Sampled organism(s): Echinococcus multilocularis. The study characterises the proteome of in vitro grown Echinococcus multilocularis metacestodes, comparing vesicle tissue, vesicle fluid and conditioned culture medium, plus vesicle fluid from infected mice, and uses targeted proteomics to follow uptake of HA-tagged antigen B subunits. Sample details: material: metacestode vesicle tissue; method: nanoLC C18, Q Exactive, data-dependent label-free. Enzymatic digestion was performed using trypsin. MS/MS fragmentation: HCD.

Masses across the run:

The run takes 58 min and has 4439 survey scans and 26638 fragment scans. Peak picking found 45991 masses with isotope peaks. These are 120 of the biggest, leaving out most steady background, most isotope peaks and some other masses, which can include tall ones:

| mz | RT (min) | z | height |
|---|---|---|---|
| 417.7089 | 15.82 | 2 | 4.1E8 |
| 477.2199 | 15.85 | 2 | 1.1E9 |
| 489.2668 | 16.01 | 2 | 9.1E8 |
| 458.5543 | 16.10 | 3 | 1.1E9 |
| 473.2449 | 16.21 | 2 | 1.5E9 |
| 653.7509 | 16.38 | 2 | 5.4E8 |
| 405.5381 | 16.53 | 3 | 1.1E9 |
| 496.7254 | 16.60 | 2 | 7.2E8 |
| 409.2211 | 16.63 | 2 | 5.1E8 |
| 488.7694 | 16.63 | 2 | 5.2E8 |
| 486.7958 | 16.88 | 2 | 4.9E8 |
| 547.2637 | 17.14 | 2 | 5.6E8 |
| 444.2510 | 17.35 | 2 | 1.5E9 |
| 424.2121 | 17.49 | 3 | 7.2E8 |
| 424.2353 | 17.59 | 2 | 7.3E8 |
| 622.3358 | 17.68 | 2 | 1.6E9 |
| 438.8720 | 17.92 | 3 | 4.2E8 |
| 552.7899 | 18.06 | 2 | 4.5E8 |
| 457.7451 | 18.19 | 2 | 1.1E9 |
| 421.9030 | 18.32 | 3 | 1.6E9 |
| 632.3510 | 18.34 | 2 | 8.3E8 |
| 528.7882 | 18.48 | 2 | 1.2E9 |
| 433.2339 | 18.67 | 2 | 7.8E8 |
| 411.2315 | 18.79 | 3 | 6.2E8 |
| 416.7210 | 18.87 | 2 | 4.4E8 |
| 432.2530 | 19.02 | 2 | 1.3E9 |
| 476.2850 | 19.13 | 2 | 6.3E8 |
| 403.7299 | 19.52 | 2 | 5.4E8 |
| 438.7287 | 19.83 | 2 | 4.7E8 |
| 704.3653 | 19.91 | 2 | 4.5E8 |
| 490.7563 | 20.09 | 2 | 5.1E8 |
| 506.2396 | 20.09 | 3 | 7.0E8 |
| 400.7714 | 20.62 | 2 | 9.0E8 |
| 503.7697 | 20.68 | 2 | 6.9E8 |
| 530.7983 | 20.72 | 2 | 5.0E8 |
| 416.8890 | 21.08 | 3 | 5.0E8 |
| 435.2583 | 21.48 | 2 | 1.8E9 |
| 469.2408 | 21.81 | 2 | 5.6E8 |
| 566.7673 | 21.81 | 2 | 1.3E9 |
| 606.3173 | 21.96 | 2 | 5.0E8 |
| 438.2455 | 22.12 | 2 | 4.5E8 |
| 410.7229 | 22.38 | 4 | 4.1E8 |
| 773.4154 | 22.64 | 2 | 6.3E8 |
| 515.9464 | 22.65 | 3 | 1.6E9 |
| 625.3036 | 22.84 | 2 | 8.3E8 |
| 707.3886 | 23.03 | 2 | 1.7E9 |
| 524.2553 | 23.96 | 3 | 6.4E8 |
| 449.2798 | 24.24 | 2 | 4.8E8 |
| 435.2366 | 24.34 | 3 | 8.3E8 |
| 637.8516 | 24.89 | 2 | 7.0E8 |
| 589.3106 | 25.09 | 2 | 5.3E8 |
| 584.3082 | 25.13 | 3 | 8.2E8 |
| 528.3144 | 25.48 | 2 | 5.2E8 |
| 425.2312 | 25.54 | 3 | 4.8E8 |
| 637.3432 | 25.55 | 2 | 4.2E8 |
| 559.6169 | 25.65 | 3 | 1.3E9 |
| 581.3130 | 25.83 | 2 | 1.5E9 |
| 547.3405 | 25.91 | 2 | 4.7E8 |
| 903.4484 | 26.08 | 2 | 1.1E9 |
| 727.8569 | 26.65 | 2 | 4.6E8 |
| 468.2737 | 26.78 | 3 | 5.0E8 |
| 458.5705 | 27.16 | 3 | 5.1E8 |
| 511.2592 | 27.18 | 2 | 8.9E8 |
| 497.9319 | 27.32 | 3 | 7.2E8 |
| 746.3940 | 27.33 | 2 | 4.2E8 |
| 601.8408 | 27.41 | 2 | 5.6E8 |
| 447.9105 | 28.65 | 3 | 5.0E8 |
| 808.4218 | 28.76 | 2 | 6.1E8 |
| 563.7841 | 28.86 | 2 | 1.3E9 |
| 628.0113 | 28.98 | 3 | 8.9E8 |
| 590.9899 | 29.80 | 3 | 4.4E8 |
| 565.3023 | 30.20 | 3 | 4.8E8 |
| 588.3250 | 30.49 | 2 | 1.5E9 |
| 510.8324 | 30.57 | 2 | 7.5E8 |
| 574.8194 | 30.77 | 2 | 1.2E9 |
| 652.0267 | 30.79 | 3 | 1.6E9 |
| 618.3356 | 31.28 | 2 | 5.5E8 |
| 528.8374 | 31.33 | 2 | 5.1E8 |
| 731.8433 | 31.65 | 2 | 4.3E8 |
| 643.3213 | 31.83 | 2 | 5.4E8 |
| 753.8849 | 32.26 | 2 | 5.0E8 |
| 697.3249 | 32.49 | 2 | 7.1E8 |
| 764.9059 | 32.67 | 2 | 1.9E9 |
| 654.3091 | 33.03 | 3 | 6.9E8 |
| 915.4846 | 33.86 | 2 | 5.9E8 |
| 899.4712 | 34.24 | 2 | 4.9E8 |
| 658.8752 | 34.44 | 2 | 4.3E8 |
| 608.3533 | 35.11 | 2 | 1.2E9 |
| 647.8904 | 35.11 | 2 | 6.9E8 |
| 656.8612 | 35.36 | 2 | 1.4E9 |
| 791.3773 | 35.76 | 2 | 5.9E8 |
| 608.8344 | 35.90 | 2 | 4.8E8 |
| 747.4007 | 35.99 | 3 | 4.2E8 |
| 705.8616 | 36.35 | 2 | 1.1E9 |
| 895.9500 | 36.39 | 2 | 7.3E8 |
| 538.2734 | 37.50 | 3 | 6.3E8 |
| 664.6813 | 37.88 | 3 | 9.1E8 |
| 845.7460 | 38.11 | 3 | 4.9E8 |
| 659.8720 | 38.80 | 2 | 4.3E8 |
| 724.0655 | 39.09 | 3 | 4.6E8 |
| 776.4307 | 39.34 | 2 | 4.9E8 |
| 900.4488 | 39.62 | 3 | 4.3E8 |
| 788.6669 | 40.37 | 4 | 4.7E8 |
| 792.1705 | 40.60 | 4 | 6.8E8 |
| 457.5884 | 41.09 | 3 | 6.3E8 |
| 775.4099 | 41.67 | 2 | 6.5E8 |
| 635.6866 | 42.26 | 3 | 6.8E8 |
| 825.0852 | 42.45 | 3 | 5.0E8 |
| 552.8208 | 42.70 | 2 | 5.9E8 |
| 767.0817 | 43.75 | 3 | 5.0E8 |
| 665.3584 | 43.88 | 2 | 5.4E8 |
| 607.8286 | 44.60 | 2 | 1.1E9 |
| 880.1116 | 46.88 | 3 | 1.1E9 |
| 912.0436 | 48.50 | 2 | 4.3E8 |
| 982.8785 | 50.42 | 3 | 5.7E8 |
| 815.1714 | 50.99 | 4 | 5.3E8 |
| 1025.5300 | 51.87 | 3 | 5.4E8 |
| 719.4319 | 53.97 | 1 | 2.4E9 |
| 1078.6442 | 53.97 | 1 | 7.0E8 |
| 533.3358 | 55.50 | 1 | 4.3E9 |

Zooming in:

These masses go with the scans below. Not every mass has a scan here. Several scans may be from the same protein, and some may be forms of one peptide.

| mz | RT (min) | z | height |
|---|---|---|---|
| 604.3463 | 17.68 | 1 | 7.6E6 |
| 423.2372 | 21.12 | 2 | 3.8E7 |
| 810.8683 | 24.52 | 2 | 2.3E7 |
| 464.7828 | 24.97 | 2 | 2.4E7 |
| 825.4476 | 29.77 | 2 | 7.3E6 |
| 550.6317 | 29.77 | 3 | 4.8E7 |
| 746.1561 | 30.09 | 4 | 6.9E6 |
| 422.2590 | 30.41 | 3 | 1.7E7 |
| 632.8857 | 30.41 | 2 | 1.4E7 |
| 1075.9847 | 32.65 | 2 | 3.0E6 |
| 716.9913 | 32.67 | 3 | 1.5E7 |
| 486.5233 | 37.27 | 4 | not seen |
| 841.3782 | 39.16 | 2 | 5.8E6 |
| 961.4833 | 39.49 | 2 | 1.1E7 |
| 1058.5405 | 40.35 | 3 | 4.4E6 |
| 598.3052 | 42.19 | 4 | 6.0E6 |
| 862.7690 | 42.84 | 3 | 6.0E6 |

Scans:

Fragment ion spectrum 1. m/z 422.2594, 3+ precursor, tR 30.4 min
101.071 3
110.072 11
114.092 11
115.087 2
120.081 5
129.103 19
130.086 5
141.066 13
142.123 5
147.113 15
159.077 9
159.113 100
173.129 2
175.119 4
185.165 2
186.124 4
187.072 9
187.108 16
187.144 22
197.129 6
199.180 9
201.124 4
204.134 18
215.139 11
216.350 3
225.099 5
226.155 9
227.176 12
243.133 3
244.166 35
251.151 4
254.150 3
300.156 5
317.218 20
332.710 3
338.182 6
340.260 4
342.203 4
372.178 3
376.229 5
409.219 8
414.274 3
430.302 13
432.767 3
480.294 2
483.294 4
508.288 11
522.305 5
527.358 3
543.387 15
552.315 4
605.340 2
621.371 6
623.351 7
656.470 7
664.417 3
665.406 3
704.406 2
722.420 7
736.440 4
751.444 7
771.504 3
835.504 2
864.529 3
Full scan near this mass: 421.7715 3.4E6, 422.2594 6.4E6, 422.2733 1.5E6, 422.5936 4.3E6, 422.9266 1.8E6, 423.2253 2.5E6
Fragment assignments: 147.113 -> y1 +K; 244.166 -> y2 +P; 414.274 -> y4 +AV; 527.358 -> y5 +L; 664.417 -> y6 +H; 332.710 -> y6^2; 751.444 -> y7 +S; 376.229 -> y7^2; 864.529 -> y8 +L; 432.767 -> y8^2; 483.294 -> y9^2 +T; 187.108 -> b2 +SV; 129.103 -> y1-H2O; 130.086 -> y1-NH3; 226.155 -> y2-H2O; 159.113 -> a2; 338.182 -> int(LSH); 409.219 -> int(SHLA); 110.072 -> imm. H
First choice: SVITLSHLAVPK (0.99)
Likely also present: ADILILGK (2+), giving 187.072 -> b2; 204.134 -> y2; 300.156 -> b3; 317.218 -> y3; 430.302 -> y4; 543.387 -> y5; 656.470 -> y6

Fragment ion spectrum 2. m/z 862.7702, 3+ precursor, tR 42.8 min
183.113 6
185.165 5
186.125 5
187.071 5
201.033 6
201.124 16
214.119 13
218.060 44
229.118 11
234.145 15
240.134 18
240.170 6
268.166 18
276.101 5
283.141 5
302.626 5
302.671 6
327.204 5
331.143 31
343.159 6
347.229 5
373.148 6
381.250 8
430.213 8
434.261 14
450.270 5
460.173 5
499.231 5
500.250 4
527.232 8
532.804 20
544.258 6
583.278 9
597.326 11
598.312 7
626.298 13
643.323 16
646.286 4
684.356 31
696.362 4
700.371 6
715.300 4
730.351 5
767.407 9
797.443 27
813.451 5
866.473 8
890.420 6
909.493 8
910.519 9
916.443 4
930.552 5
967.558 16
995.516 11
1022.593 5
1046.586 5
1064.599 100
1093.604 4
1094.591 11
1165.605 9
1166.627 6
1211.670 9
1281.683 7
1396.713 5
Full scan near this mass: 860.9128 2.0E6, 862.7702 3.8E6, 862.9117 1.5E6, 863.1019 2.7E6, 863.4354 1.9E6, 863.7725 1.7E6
Fragment assignments: 234.145 -> y2 +SK; 347.229 -> y3 +I; 434.261 -> y4 +S; 597.326 -> y5 +Y; 684.356 -> y6 +S; 797.443 -> y7 +L; 910.519 -> y8 +I; 967.558 -> y9 +G; 1064.599 -> y10 +P; 532.804 -> y10^2; 1211.670 -> y11 +F; 218.060 -> b2 +GC(+57.02); 331.143 -> b3 +I; 430.213 -> b4 +V; 544.258 -> b5 +N; 643.323 -> b6 +V; 730.351 -> b7 +S; 1046.586 -> y10-H2O; 1281.683 -> y12-NH3; 527.232 -> b5-NH3; 626.298 -> b6-NH3; 183.113 -> int(LS-H2O); 186.125 -> int(VN-CO); 201.124 -> int(LS); 214.119 -> int(VN); 268.166 -> int(PGI); 327.204 -> int(IVN); 373.148 -> int(SGNN); 381.250 -> int(PGIL)
First choice: GC(+57.02)IVNVSSVSGNNSFPGILSYSISK (0.99)

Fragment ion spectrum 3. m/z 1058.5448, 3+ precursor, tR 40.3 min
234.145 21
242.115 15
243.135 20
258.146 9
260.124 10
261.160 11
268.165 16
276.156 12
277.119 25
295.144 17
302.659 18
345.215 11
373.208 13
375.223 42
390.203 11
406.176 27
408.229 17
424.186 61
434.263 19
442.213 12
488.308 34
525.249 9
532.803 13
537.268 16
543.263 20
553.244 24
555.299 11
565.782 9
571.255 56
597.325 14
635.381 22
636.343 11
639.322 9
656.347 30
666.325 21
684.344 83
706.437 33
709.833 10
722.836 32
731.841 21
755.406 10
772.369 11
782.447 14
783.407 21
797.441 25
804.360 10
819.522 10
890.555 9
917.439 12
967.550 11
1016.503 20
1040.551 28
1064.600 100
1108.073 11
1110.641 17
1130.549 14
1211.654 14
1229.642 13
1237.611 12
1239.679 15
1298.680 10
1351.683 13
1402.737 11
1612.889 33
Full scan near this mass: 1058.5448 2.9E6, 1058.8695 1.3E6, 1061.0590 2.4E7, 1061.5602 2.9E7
Fragment assignments: 234.145 -> y2 +SK; 434.263 -> y4 +SI; 597.325 -> y5 +Y; 684.344 -> y6 +S; 797.441 -> y7 +L; 967.550 -> y9 +GI; 1064.600 -> y10 +P; 532.803 -> y10^2; 1211.654 -> y11 +F; 1298.680 -> y12 +S; 243.135 -> b2 +LE; 804.360 -> b7; 917.439 -> b8 +I; 1016.503 -> b9 +V; 1130.549 -> b10 +N; 565.782 -> b10^2; 1229.642 -> b11 +V; 783.407 -> y15-H2O^2; 268.165 -> int(PGI); 373.208 -> int(VSSV)
First choice: LEESKGC(+57.02)IVNVSSVSGNNSFPGILSYSISK at M+1 (0.80); alternatively LEESKGC(+57.02)IVNVSSVSGN(+0.98)NSFPGILSYSISK (0.05)
Either deamidation, or the instrument picked a heavier isotope.

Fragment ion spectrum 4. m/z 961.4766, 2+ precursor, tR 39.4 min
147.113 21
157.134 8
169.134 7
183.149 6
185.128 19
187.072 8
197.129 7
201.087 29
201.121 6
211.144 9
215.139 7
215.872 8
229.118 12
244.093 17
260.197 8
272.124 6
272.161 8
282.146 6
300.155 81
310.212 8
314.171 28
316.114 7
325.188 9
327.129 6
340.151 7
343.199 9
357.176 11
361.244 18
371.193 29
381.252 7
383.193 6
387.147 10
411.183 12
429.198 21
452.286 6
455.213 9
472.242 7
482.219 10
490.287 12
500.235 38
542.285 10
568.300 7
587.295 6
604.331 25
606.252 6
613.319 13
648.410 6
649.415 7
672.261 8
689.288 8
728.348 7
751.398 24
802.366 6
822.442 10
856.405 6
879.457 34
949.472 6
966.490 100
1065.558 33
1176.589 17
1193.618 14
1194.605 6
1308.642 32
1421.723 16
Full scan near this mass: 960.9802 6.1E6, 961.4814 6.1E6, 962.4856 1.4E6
Fragment assignments: 147.113 -> y1 +K; 260.197 -> y2 +I; 361.244 -> y3 +T; 490.287 -> y4 +E; 604.331 -> y5 +N; 751.398 -> y6 +F; 822.442 -> y7 +A; 879.457 -> y8 +G; 966.490 -> y9 +S; 1065.558 -> y10 +V; 1193.618 -> y11 +Q; 1308.642 -> y12 +D; 1421.723 -> y13 +L; 187.072 -> b2 +AD; 300.155 -> b3 +L; 371.193 -> b4 +A; 500.235 -> b5 +E; 613.319 -> b6 +L; 728.348 -> b7 +D; 856.405 -> b8 +Q; 949.472 -> y9-NH3; 1176.589 -> y11-NH3; 282.146 -> b3-H2O; 272.161 -> a3; 343.199 -> a4; 472.242 -> a5; 157.134 -> int(LA-CO); 185.128 -> int(LA); 197.129 -> int(TI-H2O); 201.087 -> int(AE); 215.139 -> int(TI); 229.118 -> int(DL); 244.093 -> int(DQ); 314.171 -> int(LAE); 357.176 -> int(LDQ); 429.198 -> int(DLAE)
First choice: ADLAELDQVSGAFNETIK at M+1 (0.90)

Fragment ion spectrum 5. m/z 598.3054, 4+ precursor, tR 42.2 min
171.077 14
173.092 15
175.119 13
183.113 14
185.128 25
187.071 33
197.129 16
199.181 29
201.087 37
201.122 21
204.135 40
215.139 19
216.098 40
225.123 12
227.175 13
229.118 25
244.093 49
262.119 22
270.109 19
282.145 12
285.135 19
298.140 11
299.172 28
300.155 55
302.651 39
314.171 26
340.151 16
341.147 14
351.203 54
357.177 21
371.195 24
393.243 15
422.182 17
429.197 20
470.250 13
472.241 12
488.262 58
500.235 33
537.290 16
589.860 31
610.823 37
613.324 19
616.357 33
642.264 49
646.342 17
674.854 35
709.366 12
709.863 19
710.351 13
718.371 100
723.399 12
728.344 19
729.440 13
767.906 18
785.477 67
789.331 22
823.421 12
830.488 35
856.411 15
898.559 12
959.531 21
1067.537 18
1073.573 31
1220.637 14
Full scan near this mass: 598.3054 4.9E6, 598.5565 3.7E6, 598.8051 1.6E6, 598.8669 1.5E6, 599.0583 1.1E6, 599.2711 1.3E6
Fragment assignments: 204.135 -> y2 +GK; 351.203 -> y3 +F; 488.262 -> y4 +H; 616.357 -> y5 +K; 729.440 -> y6 +I; 830.488 -> y7 +T; 959.531 -> y8 +E; 1073.573 -> y9 +N; 537.290 -> y9^2; 1220.637 -> y10 +F; 610.823 -> y10^2; 646.342 -> y11^2 +A; 674.854 -> y12^2 +G; 718.371 -> y13^2 +S; 767.906 -> y14^2 +V; 187.071 -> b2 +AD; 300.155 -> b3 +L; 371.195 -> b4 +A; 500.235 -> b5 +E; 613.324 -> b6 +L; 728.344 -> b7 +D; 856.411 -> b8 +Q; 470.250 -> y4-H2O; 709.366 -> y13-H2O^2; 709.863 -> y13-NH3^2; 823.421 -> y15-NH3^2; 282.145 -> b3-H2O; 472.241 -> a5; 173.092 -> int(AE-CO); 185.128 -> int(LA); 197.129 -> int(TI-H2O); 201.087 -> int(AE); 201.122 -> int(DL-CO); 215.139 -> int(TI); 216.098 -> int(SGA); 229.118 -> int(DL); 244.093 -> int(DQ); 262.119 -> int(FN); 285.135 -> int(HF); 314.171 -> int(LAE); 357.177 -> int(LDQ); 429.197 -> int(DLAE)
First choice: ADLAELDQVSGAFNETIKHFGK (0.99)

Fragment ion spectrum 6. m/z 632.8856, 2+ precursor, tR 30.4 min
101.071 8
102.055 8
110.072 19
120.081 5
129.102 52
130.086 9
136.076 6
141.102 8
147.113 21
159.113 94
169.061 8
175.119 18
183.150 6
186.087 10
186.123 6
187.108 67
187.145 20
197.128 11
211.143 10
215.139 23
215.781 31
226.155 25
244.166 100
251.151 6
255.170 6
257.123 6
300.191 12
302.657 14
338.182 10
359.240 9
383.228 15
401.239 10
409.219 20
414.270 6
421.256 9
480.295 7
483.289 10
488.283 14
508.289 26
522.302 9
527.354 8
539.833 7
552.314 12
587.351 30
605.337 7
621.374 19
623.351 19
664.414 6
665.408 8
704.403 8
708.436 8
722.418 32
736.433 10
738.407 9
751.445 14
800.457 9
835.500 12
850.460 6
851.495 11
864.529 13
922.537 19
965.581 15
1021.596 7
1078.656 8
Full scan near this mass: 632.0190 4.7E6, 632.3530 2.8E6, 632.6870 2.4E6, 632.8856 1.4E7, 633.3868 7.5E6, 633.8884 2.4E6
Same neutral mass as scan 1, in a different charge state and at about the same time. The peaks in common include scan 1's y1, y2, y4, y5, y6, y7, y8 and y9^2.
Fragment assignments: 147.113 -> y1 +K; 244.166 -> y2 +P; 414.270 -> y4 +AV; 527.354 -> y5 +L; 664.414 -> y6 +H; 751.445 -> y7 +S; 864.529 -> y8 +L; 965.581 -> y9 +T; 483.289 -> y9^2; 1078.656 -> y10 +I; 539.833 -> y10^2; 187.108 -> b2 +SV; 300.191 -> b3 +I; 401.239 -> b4 +T; 738.407 -> b7 +LSH; 851.495 -> b8 +L; 922.537 -> b9 +A; 1021.596 -> b10 +V; 129.102 -> y1-H2O; 130.086 -> y1-NH3; 226.155 -> y2-H2O; 383.228 -> b4-H2O; 159.113 -> a2; 187.145 -> int(IT-CO); 197.128 -> int(VP); 215.139 -> int(IT); 251.151 -> int(HL); 338.182 -> int(LSH); 409.219 -> int(SHLA); 421.256 -> int(HLAV); 110.072 -> imm. H
First choice: SVITLSHLAVPK (0.99)

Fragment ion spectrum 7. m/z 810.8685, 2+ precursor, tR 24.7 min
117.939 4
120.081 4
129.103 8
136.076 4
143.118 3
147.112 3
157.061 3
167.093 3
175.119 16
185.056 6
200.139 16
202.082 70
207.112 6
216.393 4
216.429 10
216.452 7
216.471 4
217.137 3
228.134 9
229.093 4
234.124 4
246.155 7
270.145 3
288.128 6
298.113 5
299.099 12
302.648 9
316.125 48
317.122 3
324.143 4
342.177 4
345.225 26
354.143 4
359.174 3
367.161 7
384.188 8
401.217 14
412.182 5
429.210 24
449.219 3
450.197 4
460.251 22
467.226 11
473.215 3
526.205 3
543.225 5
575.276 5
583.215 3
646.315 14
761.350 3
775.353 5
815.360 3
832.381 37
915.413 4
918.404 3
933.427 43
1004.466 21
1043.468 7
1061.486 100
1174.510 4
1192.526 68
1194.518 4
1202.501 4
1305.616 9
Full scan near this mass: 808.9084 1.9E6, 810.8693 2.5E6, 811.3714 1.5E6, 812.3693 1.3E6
Fragment assignments: 175.119 -> y1 +R; 246.155 -> y2 +A; 345.225 -> y3 +V; 460.251 -> y4 +D; 575.276 -> y5 +D; 646.315 -> y6 +A; 775.353 -> y7 +E; 832.381 -> y8 +G; 933.427 -> y9 +T; 1004.466 -> y10 +A; 1061.486 -> y11 +G; 1192.526 -> y12 +M; 1305.616 -> y13 +L; 202.082 -> b2 +SN; 316.125 -> b3 +N; 429.210 -> b4 +L; 815.360 -> y8-NH3; 915.413 -> y9-H2O; 1043.468 -> y11-H2O; 1174.510 -> y12-H2O; 185.056 -> b2-NH3; 298.113 -> b3-H2O; 299.099 -> b3-NH3; 412.182 -> b4-NH3; 543.225 -> b5-NH3; 288.128 -> a3; 401.217 -> a4; 200.139 -> int(NL-CO); 228.134 -> int(NL); 229.093 -> int(NN); 342.177 -> int(NNL); 359.174 -> int(NLM); 473.215 -> int(NNLM)
First choice: SNNLMGATGEADDVAR (0.99)

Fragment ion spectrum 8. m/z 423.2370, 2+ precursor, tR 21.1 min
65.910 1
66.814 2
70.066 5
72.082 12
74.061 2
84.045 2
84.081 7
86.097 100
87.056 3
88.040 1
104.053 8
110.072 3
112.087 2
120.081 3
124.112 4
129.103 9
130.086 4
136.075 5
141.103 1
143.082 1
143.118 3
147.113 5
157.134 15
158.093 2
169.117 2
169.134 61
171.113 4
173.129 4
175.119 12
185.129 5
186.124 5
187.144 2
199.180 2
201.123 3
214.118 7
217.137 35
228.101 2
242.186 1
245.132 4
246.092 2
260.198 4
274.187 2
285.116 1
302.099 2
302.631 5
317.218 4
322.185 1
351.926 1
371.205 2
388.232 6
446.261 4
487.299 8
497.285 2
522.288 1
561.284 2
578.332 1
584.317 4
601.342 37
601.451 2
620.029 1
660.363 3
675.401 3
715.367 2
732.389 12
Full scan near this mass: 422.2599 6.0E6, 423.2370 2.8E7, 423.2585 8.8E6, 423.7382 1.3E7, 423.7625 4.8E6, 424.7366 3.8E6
Fragment assignments: 175.119 -> y1 +R; 274.187 -> y2 +V; 388.232 -> y3 +N; 487.299 -> y4 +V; 601.342 -> y5 +N; 732.389 -> y6 +M; 245.132 -> b2 +LM; 158.093 -> y1-NH3; 371.205 -> y3-NH3; 584.317 -> y5-NH3; 217.137 -> a2; 186.124 -> int(NV-CO); 214.118 -> int(NV); 246.092 -> int(MN); 72.082 -> imm. V; 86.097 -> imm. L/I; 87.056 -> imm. N; 104.053 -> imm. M; 112.087 -> imm. R-NH3
First choice: LMNVNVR (0.99)

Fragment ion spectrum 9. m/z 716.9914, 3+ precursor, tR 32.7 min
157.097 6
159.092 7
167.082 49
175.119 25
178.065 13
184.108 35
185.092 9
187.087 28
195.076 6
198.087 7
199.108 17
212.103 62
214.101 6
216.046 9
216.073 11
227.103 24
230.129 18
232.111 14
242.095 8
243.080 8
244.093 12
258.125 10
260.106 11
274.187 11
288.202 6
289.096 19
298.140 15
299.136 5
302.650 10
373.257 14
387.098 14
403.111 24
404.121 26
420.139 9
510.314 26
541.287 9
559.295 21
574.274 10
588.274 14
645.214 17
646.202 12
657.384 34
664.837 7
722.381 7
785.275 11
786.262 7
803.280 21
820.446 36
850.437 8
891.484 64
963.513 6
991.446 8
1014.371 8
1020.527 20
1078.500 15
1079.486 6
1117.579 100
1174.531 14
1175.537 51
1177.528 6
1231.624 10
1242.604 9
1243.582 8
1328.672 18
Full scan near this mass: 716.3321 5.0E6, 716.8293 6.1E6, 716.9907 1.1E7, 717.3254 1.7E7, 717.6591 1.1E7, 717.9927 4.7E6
Fragment assignments: 175.119 -> y1 +R; 274.187 -> y2 +V; 373.257 -> y3 +V; 510.314 -> y4 +H; 657.384 -> y5 +F; 820.446 -> y6 +Y; 891.484 -> y7 +A; 1020.527 -> y8 +E; 1117.579 -> y9 +P; 559.295 -> y9^2; 1231.624 -> y10 +N; 1328.672 -> y11 +P; 664.837 -> y11^2; 260.106 -> b2 +QM; 420.139 -> b3 +C(+57.02); 242.095 -> b2-H2O; 243.080 -> b2-NH3; 403.111 -> b3-NH3; 645.214 -> b5-H2O; 646.202 -> b5-NH3; 803.280 -> b7-H2O; 1014.371 -> b9-H2O; 232.111 -> a2; 157.097 -> int(SP-CO); 167.082 -> int(SP-H2O); 184.108 -> int(PN-CO); 185.092 -> int(SP); 199.108 -> int(PE-CO); 212.103 -> int(PN); 227.103 -> int(PE); 244.093 -> int(QD); 289.096 -> int(C(+57.02)Q); 298.140 -> int(PEA); 299.136 -> int(SPN); 404.121 -> int(C(+57.02)QD)
First choice: QMC(+57.02)QDASPNPEAYFHVVR (0.99)

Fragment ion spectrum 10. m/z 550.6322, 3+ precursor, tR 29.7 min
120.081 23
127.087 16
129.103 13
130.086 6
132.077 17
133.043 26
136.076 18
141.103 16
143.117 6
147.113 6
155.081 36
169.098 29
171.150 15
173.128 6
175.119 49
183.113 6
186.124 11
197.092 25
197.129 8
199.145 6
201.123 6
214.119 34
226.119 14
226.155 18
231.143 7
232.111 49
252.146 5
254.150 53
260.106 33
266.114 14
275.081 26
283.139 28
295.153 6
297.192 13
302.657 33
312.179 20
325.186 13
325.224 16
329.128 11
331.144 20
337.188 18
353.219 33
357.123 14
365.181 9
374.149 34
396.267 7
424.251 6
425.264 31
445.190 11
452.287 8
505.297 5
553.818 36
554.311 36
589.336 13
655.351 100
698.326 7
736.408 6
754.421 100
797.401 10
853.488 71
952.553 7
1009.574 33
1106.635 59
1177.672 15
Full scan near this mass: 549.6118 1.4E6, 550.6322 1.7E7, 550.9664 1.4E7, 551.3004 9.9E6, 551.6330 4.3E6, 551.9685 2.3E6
Fragment assignments: 175.119 -> y1 +R; 312.179 -> y2 +H; 425.264 -> y3 +L; 554.311 -> y4 +E; 655.351 -> y5 +T; 754.421 -> y6 +V; 853.488 -> y7 +V; 952.553 -> y8 +V; 1009.574 -> y9 +G; 505.297 -> y9^2; 1106.635 -> y10 +P; 553.818 -> y10^2; 1177.672 -> y11 +A; 589.336 -> y11^2; 214.119 -> b2 +VN; 374.149 -> b3 +C(+57.02); 698.326 -> b7; 797.401 -> b8 +V; 295.153 -> y2-NH3; 736.408 -> y6-H2O; 197.092 -> b2-NH3; 357.123 -> b3-NH3; 186.124 -> a2; 127.087 -> int(PG-CO); 141.103 -> int(AP-CO); 155.081 -> int(PG); 169.098 -> int(AP); 171.150 -> int(VV-CO); 173.128 -> int(VT-CO); 183.113 -> int(VT-H2O); 199.145 -> int(VV); 201.123 -> int(VT); 226.119 -> int(APG); 232.111 -> int(C(+57.02)V-CO); 254.150 -> int(PGV); 260.106 -> int(C(+57.02)V); 275.081 -> int(NC(+57.02)); 325.186 -> int(VAPG); 331.144 -> int(C(+57.02)VA); 353.219 -> int(PGVV); 452.287 -> int(PGVVV); 133.043 -> imm. C(cam)
First choice: VNC(+57.02)VAPGVVVTELHR (0.99)

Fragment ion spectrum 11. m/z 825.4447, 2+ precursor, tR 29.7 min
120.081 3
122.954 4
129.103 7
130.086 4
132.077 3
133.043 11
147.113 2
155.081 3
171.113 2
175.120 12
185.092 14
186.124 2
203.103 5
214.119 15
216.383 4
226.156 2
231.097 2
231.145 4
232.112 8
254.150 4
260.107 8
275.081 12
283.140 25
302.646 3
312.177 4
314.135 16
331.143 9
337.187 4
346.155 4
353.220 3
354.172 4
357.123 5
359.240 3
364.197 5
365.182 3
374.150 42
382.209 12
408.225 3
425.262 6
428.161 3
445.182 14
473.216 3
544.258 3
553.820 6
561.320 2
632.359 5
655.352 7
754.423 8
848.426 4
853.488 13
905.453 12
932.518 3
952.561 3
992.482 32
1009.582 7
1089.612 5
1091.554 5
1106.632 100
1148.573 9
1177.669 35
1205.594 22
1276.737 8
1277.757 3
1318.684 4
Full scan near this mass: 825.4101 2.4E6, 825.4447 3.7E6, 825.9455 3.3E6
Same neutral mass as scan 10, in a different charge state and at about the same time. Recurring here: scan 10's y5, y6, y7, y8, y9, y10, y10^2 and y11.
Fragment assignments: 175.120 -> y1 +R; 312.177 -> y2 +H; 425.262 -> y3 +L; 655.352 -> y5 +TE; 754.423 -> y6 +V; 853.488 -> y7 +V; 952.561 -> y8 +V; 1009.582 -> y9 +G; 1106.632 -> y10 +P; 553.820 -> y10^2; 1177.669 -> y11 +A; 1276.737 -> y12 +V; 214.119 -> b2 +VN; 374.150 -> b3 +C(+57.02); 473.216 -> b4 +V; 544.258 -> b5 +A; 1089.612 -> y10-NH3; 357.123 -> b3-NH3; 186.124 -> a2; 346.155 -> a3; 155.081 -> int(PG); 171.113 -> int(VA); 203.103 -> int(TE-CO); 231.097 -> int(TE); 232.112 -> int(C(+57.02)V-CO); 254.150 -> int(PGV); 260.107 -> int(C(+57.02)V); 275.081 -> int(NC(+57.02)); 331.143 -> int(C(+57.02)VA); 353.220 -> int(PGVV); 133.043 -> imm. C(cam)
First choice: VNC(+57.02)VAPGVVVTELHR (0.99)

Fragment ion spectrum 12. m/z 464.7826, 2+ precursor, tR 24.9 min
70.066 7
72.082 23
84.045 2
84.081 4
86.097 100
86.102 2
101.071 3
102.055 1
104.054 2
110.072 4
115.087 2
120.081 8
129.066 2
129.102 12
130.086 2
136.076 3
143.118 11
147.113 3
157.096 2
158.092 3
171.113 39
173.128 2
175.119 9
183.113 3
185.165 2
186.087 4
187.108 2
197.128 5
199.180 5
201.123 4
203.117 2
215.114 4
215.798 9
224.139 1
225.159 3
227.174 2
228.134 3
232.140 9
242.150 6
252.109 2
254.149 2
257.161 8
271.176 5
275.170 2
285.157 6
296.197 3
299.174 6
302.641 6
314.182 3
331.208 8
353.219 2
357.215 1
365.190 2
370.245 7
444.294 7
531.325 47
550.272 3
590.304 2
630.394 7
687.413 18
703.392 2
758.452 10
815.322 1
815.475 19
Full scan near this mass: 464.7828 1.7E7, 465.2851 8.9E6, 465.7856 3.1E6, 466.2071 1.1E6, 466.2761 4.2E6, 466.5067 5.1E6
Fragment assignments: 175.119 -> y1 +R; 232.140 -> y2 +G; 331.208 -> y3 +V; 444.294 -> y4 +L; 531.325 -> y5 +S; 630.394 -> y6 +V; 687.413 -> y7 +G; 758.452 -> y8 +A; 815.475 -> y9 +G; 171.113 -> b2 +LG; 242.150 -> b3 +A; 299.174 -> b4 +G; 158.092 -> y1-NH3; 215.114 -> y2-NH3; 314.182 -> y3-NH3; 257.161 -> y5-H2O^2; 224.139 -> b3-H2O; 143.118 -> a2; 271.176 -> a4; 101.071 -> int(GA-CO); 129.066 -> int(GA); 129.102 -> int(GV-CO); 157.096 -> int(GV); 173.128 -> int(SL-CO); 183.113 -> int(SL-H2O); 186.087 -> int(GAG); 187.108 -> int(VS); 201.123 -> int(SL); 228.134 -> int(AGV); 285.157 -> int(GAGV); 357.215 -> int(GVSL); 72.082 -> imm. V; 86.097 -> imm. L/I
First choice: LGAGVSLVGR (0.99)

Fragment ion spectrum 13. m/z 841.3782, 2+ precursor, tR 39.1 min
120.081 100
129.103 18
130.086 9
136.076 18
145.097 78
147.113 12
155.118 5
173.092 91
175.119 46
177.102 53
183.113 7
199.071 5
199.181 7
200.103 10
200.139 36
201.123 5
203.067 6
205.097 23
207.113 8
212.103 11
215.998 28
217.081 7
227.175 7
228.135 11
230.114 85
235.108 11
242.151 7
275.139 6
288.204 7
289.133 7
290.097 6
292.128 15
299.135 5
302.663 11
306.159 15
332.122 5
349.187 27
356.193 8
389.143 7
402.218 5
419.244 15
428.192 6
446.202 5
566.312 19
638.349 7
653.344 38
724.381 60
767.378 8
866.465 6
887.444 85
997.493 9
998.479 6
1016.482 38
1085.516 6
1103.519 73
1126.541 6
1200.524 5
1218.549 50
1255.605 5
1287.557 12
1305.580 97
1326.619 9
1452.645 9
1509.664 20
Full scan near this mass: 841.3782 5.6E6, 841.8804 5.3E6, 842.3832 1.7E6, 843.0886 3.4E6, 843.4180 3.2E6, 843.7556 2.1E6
Fragment assignments: 175.119 -> y1 +R; 306.159 -> y2 +M; 419.244 -> y3 +L; 566.312 -> y4 +F; 653.344 -> y5 +S; 724.381 -> y6 +A; 887.444 -> y7 +Y; 1016.482 -> y8 +E; 1103.519 -> y9 +S; 1218.549 -> y10 +D; 1305.580 -> y11 +S; 1452.645 -> y12 +F; 1509.664 -> y13 +G; 173.092 -> b2 +TA; 230.114 -> b3 +G; 289.133 -> y2-NH3; 402.218 -> y3-NH3; 998.479 -> y8-H2O; 1085.516 -> y9-H2O; 1287.557 -> y11-H2O; 212.103 -> b3-H2O; 446.202 -> b5-H2O; 145.097 -> a2; 177.102 -> int(GF-CO); 199.071 -> int(SE-H2O); 203.067 -> int(SD); 205.097 -> int(GF); 207.113 -> int(FS-CO); 217.081 -> int(SE); 235.108 -> int(FS); 290.097 -> int(SDS); 292.128 -> int(GFS); 120.081 -> imm. F; 136.076 -> imm. Y
First choice: TAGFSDSEYASFLMR (0.99)

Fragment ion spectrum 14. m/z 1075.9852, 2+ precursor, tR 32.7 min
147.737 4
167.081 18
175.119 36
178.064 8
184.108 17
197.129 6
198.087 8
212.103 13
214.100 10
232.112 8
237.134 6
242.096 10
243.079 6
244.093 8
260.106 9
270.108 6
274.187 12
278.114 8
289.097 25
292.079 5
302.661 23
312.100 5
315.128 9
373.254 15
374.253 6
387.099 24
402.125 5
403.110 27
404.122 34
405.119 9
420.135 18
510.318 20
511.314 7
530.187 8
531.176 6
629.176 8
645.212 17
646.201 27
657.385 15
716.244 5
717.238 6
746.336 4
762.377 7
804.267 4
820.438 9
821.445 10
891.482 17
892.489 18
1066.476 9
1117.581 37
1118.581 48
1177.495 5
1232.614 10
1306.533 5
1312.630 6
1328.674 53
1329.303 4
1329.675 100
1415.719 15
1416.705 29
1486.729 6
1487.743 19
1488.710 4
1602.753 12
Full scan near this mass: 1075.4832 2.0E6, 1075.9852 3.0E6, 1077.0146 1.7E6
Fragment assignments: 175.119 -> y1 +R; 274.187 -> y2 +V; 373.254 -> y3 +V; 510.318 -> y4 +H; 657.385 -> y5 +F; 820.438 -> y6 +Y; 891.482 -> y7 +A; 1117.581 -> y9 +PE; 1232.614 -> y10 +N(+0.98); 1329.675 -> y11 +P; 1416.705 -> y12 +S; 1487.743 -> y13 +A; 1602.753 -> y14 +D; 260.106 -> b2 +QM; 420.135 -> b3 +C(+57.02); 1312.630 -> y11-NH3; 242.096 -> b2-H2O; 243.079 -> b2-NH3; 402.125 -> b3-H2O; 403.110 -> b3-NH3; 530.187 -> b4-H2O; 531.176 -> b4-NH3; 645.212 -> b5-H2O; 646.201 -> b5-NH3; 716.244 -> b6-H2O; 717.238 -> b6-NH3; 804.267 -> b7-NH3; 232.112 -> a2; 1066.476 -> prec-H2O^2; 237.134 -> int(HV); 244.093 -> int(QD); 289.097 -> int(C(+57.02)Q); 292.079 -> int(MC(+57.02)); 315.128 -> int(QDA); 404.122 -> int(C(+57.02)QD); 821.445 -> y6 13C; 892.489 -> y7 13C; 1118.581 -> y9 13C
First choice: QMC(+57.02)QDASPN(+0.98)PEAYFHVVR at M+1 (0.80); alternatively QMC(+57.02)QDASPNPEAYFHVVR at M+2 (0.05)
Either deamidation, or the instrument picked a heavier isotope.

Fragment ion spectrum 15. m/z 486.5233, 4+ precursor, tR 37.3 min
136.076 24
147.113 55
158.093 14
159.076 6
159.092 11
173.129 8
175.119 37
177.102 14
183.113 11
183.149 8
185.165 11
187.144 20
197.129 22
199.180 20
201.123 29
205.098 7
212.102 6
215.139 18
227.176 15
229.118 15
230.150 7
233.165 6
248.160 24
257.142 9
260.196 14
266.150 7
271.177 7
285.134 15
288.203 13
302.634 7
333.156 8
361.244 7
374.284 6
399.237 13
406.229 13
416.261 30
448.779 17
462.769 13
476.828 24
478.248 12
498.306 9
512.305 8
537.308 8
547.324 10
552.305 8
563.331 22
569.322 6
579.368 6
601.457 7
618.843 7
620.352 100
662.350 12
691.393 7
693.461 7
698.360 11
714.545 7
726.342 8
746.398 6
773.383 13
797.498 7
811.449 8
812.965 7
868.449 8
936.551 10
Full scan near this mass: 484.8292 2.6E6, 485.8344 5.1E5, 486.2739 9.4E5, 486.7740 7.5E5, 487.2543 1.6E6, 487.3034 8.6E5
Fragment assignments: 175.119 -> y1 +R; 288.203 -> y2 +L; 416.261 -> y3 +Q; 563.331 -> y4 +F; 620.352 -> y5 +G; 691.393 -> y6 +A; 285.134 -> b2 +HF; 698.360 -> b6; 811.449 -> b7 +I; 406.229 -> b7^2; 462.769 -> b8^2 +L; 512.305 -> b9^2 +V; 569.322 -> b10^2 +N; 552.305 -> b15^3; 158.093 -> y1-NH3; 271.177 -> y2-NH3; 399.237 -> y3-NH3; 257.142 -> a2; 333.156 -> int(GFQ)
First choice: HFGKLDILVNNAGFQLR at M+1 (0.98)

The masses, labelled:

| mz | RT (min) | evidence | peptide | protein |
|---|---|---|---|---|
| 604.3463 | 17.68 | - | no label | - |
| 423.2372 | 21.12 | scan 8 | LMNVNVR | 3 oxoacyl acyl carrier protein reductase (A0A068YAR5) |
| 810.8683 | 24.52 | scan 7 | SNNLMGATGEADDVAR | 3 oxoacyl acyl carrier protein reductase (A0A068YAR5) |
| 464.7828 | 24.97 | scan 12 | LGAGVSLVGR | 3 oxoacyl acyl carrier protein reductase (A0A068YAR5) |
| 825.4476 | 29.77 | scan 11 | VNC(+57.02)VAPGVVVTELHR | 3 oxoacyl acyl carrier protein reductase (A0A068YAR5) |
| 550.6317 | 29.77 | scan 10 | VNC(+57.02)VAPGVVVTELHR | 3 oxoacyl acyl carrier protein reductase (A0A068YAR5) |
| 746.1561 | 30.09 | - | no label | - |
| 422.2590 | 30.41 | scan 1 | SVITLSHLAVPK | 3 oxoacyl acyl carrier protein reductase (A0A068YAR5) |
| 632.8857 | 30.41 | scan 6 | SVITLSHLAVPK | 3 oxoacyl acyl carrier protein reductase (A0A068YAR5) |
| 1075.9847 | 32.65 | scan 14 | QMC(+57.02)QDASPN(+0.98)PEAYFHVVR at M+1 (uncertain) | 3 oxoacyl acyl carrier protein reductase (A0A068YAR5) |
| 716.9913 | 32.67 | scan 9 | QMC(+57.02)QDASPNPEAYFHVVR | 3 oxoacyl acyl carrier protein reductase (A0A068YAR5) |
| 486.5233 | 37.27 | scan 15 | HFGKLDILVNNAGFQLR at M+1 | 3 oxoacyl acyl carrier protein reductase (A0A068YAR5) |
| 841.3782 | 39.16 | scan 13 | TAGFSDSEYASFLMR | 3 oxoacyl acyl carrier protein reductase (A0A068YAR5) |
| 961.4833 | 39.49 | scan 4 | ADLAELDQVSGAFNETIK at M+1 | 3 oxoacyl acyl carrier protein reductase (A0A068YAR5) |
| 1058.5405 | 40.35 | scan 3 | LEESKGC(+57.02)IVNVSSVSGNNSFPGILSYSISK at M+1 (uncertain) | 3 oxoacyl acyl carrier protein reductase (A0A068YAR5) |
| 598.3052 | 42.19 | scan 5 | ADLAELDQVSGAFNETIKHFGK | 3 oxoacyl acyl carrier protein reductase (A0A068YAR5) |
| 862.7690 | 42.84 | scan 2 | GC(+57.02)IVNVSSVSGNNSFPGILSYSISK | 3 oxoacyl acyl carrier protein reductase (A0A068YAR5) |

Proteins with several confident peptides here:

- Scans 1, 2, 3, 4, 5, 6, 7, 8, 9, 10, 11, 12, 13, 14 and 15: 12 peptides of 3 oxoacyl acyl carrier protein reductase (EmuJ_000792800, A0A068YAR5). These scans cover residues 67-76, 86-138, 152-200, 221-250 and 253-268 of its 324 residues.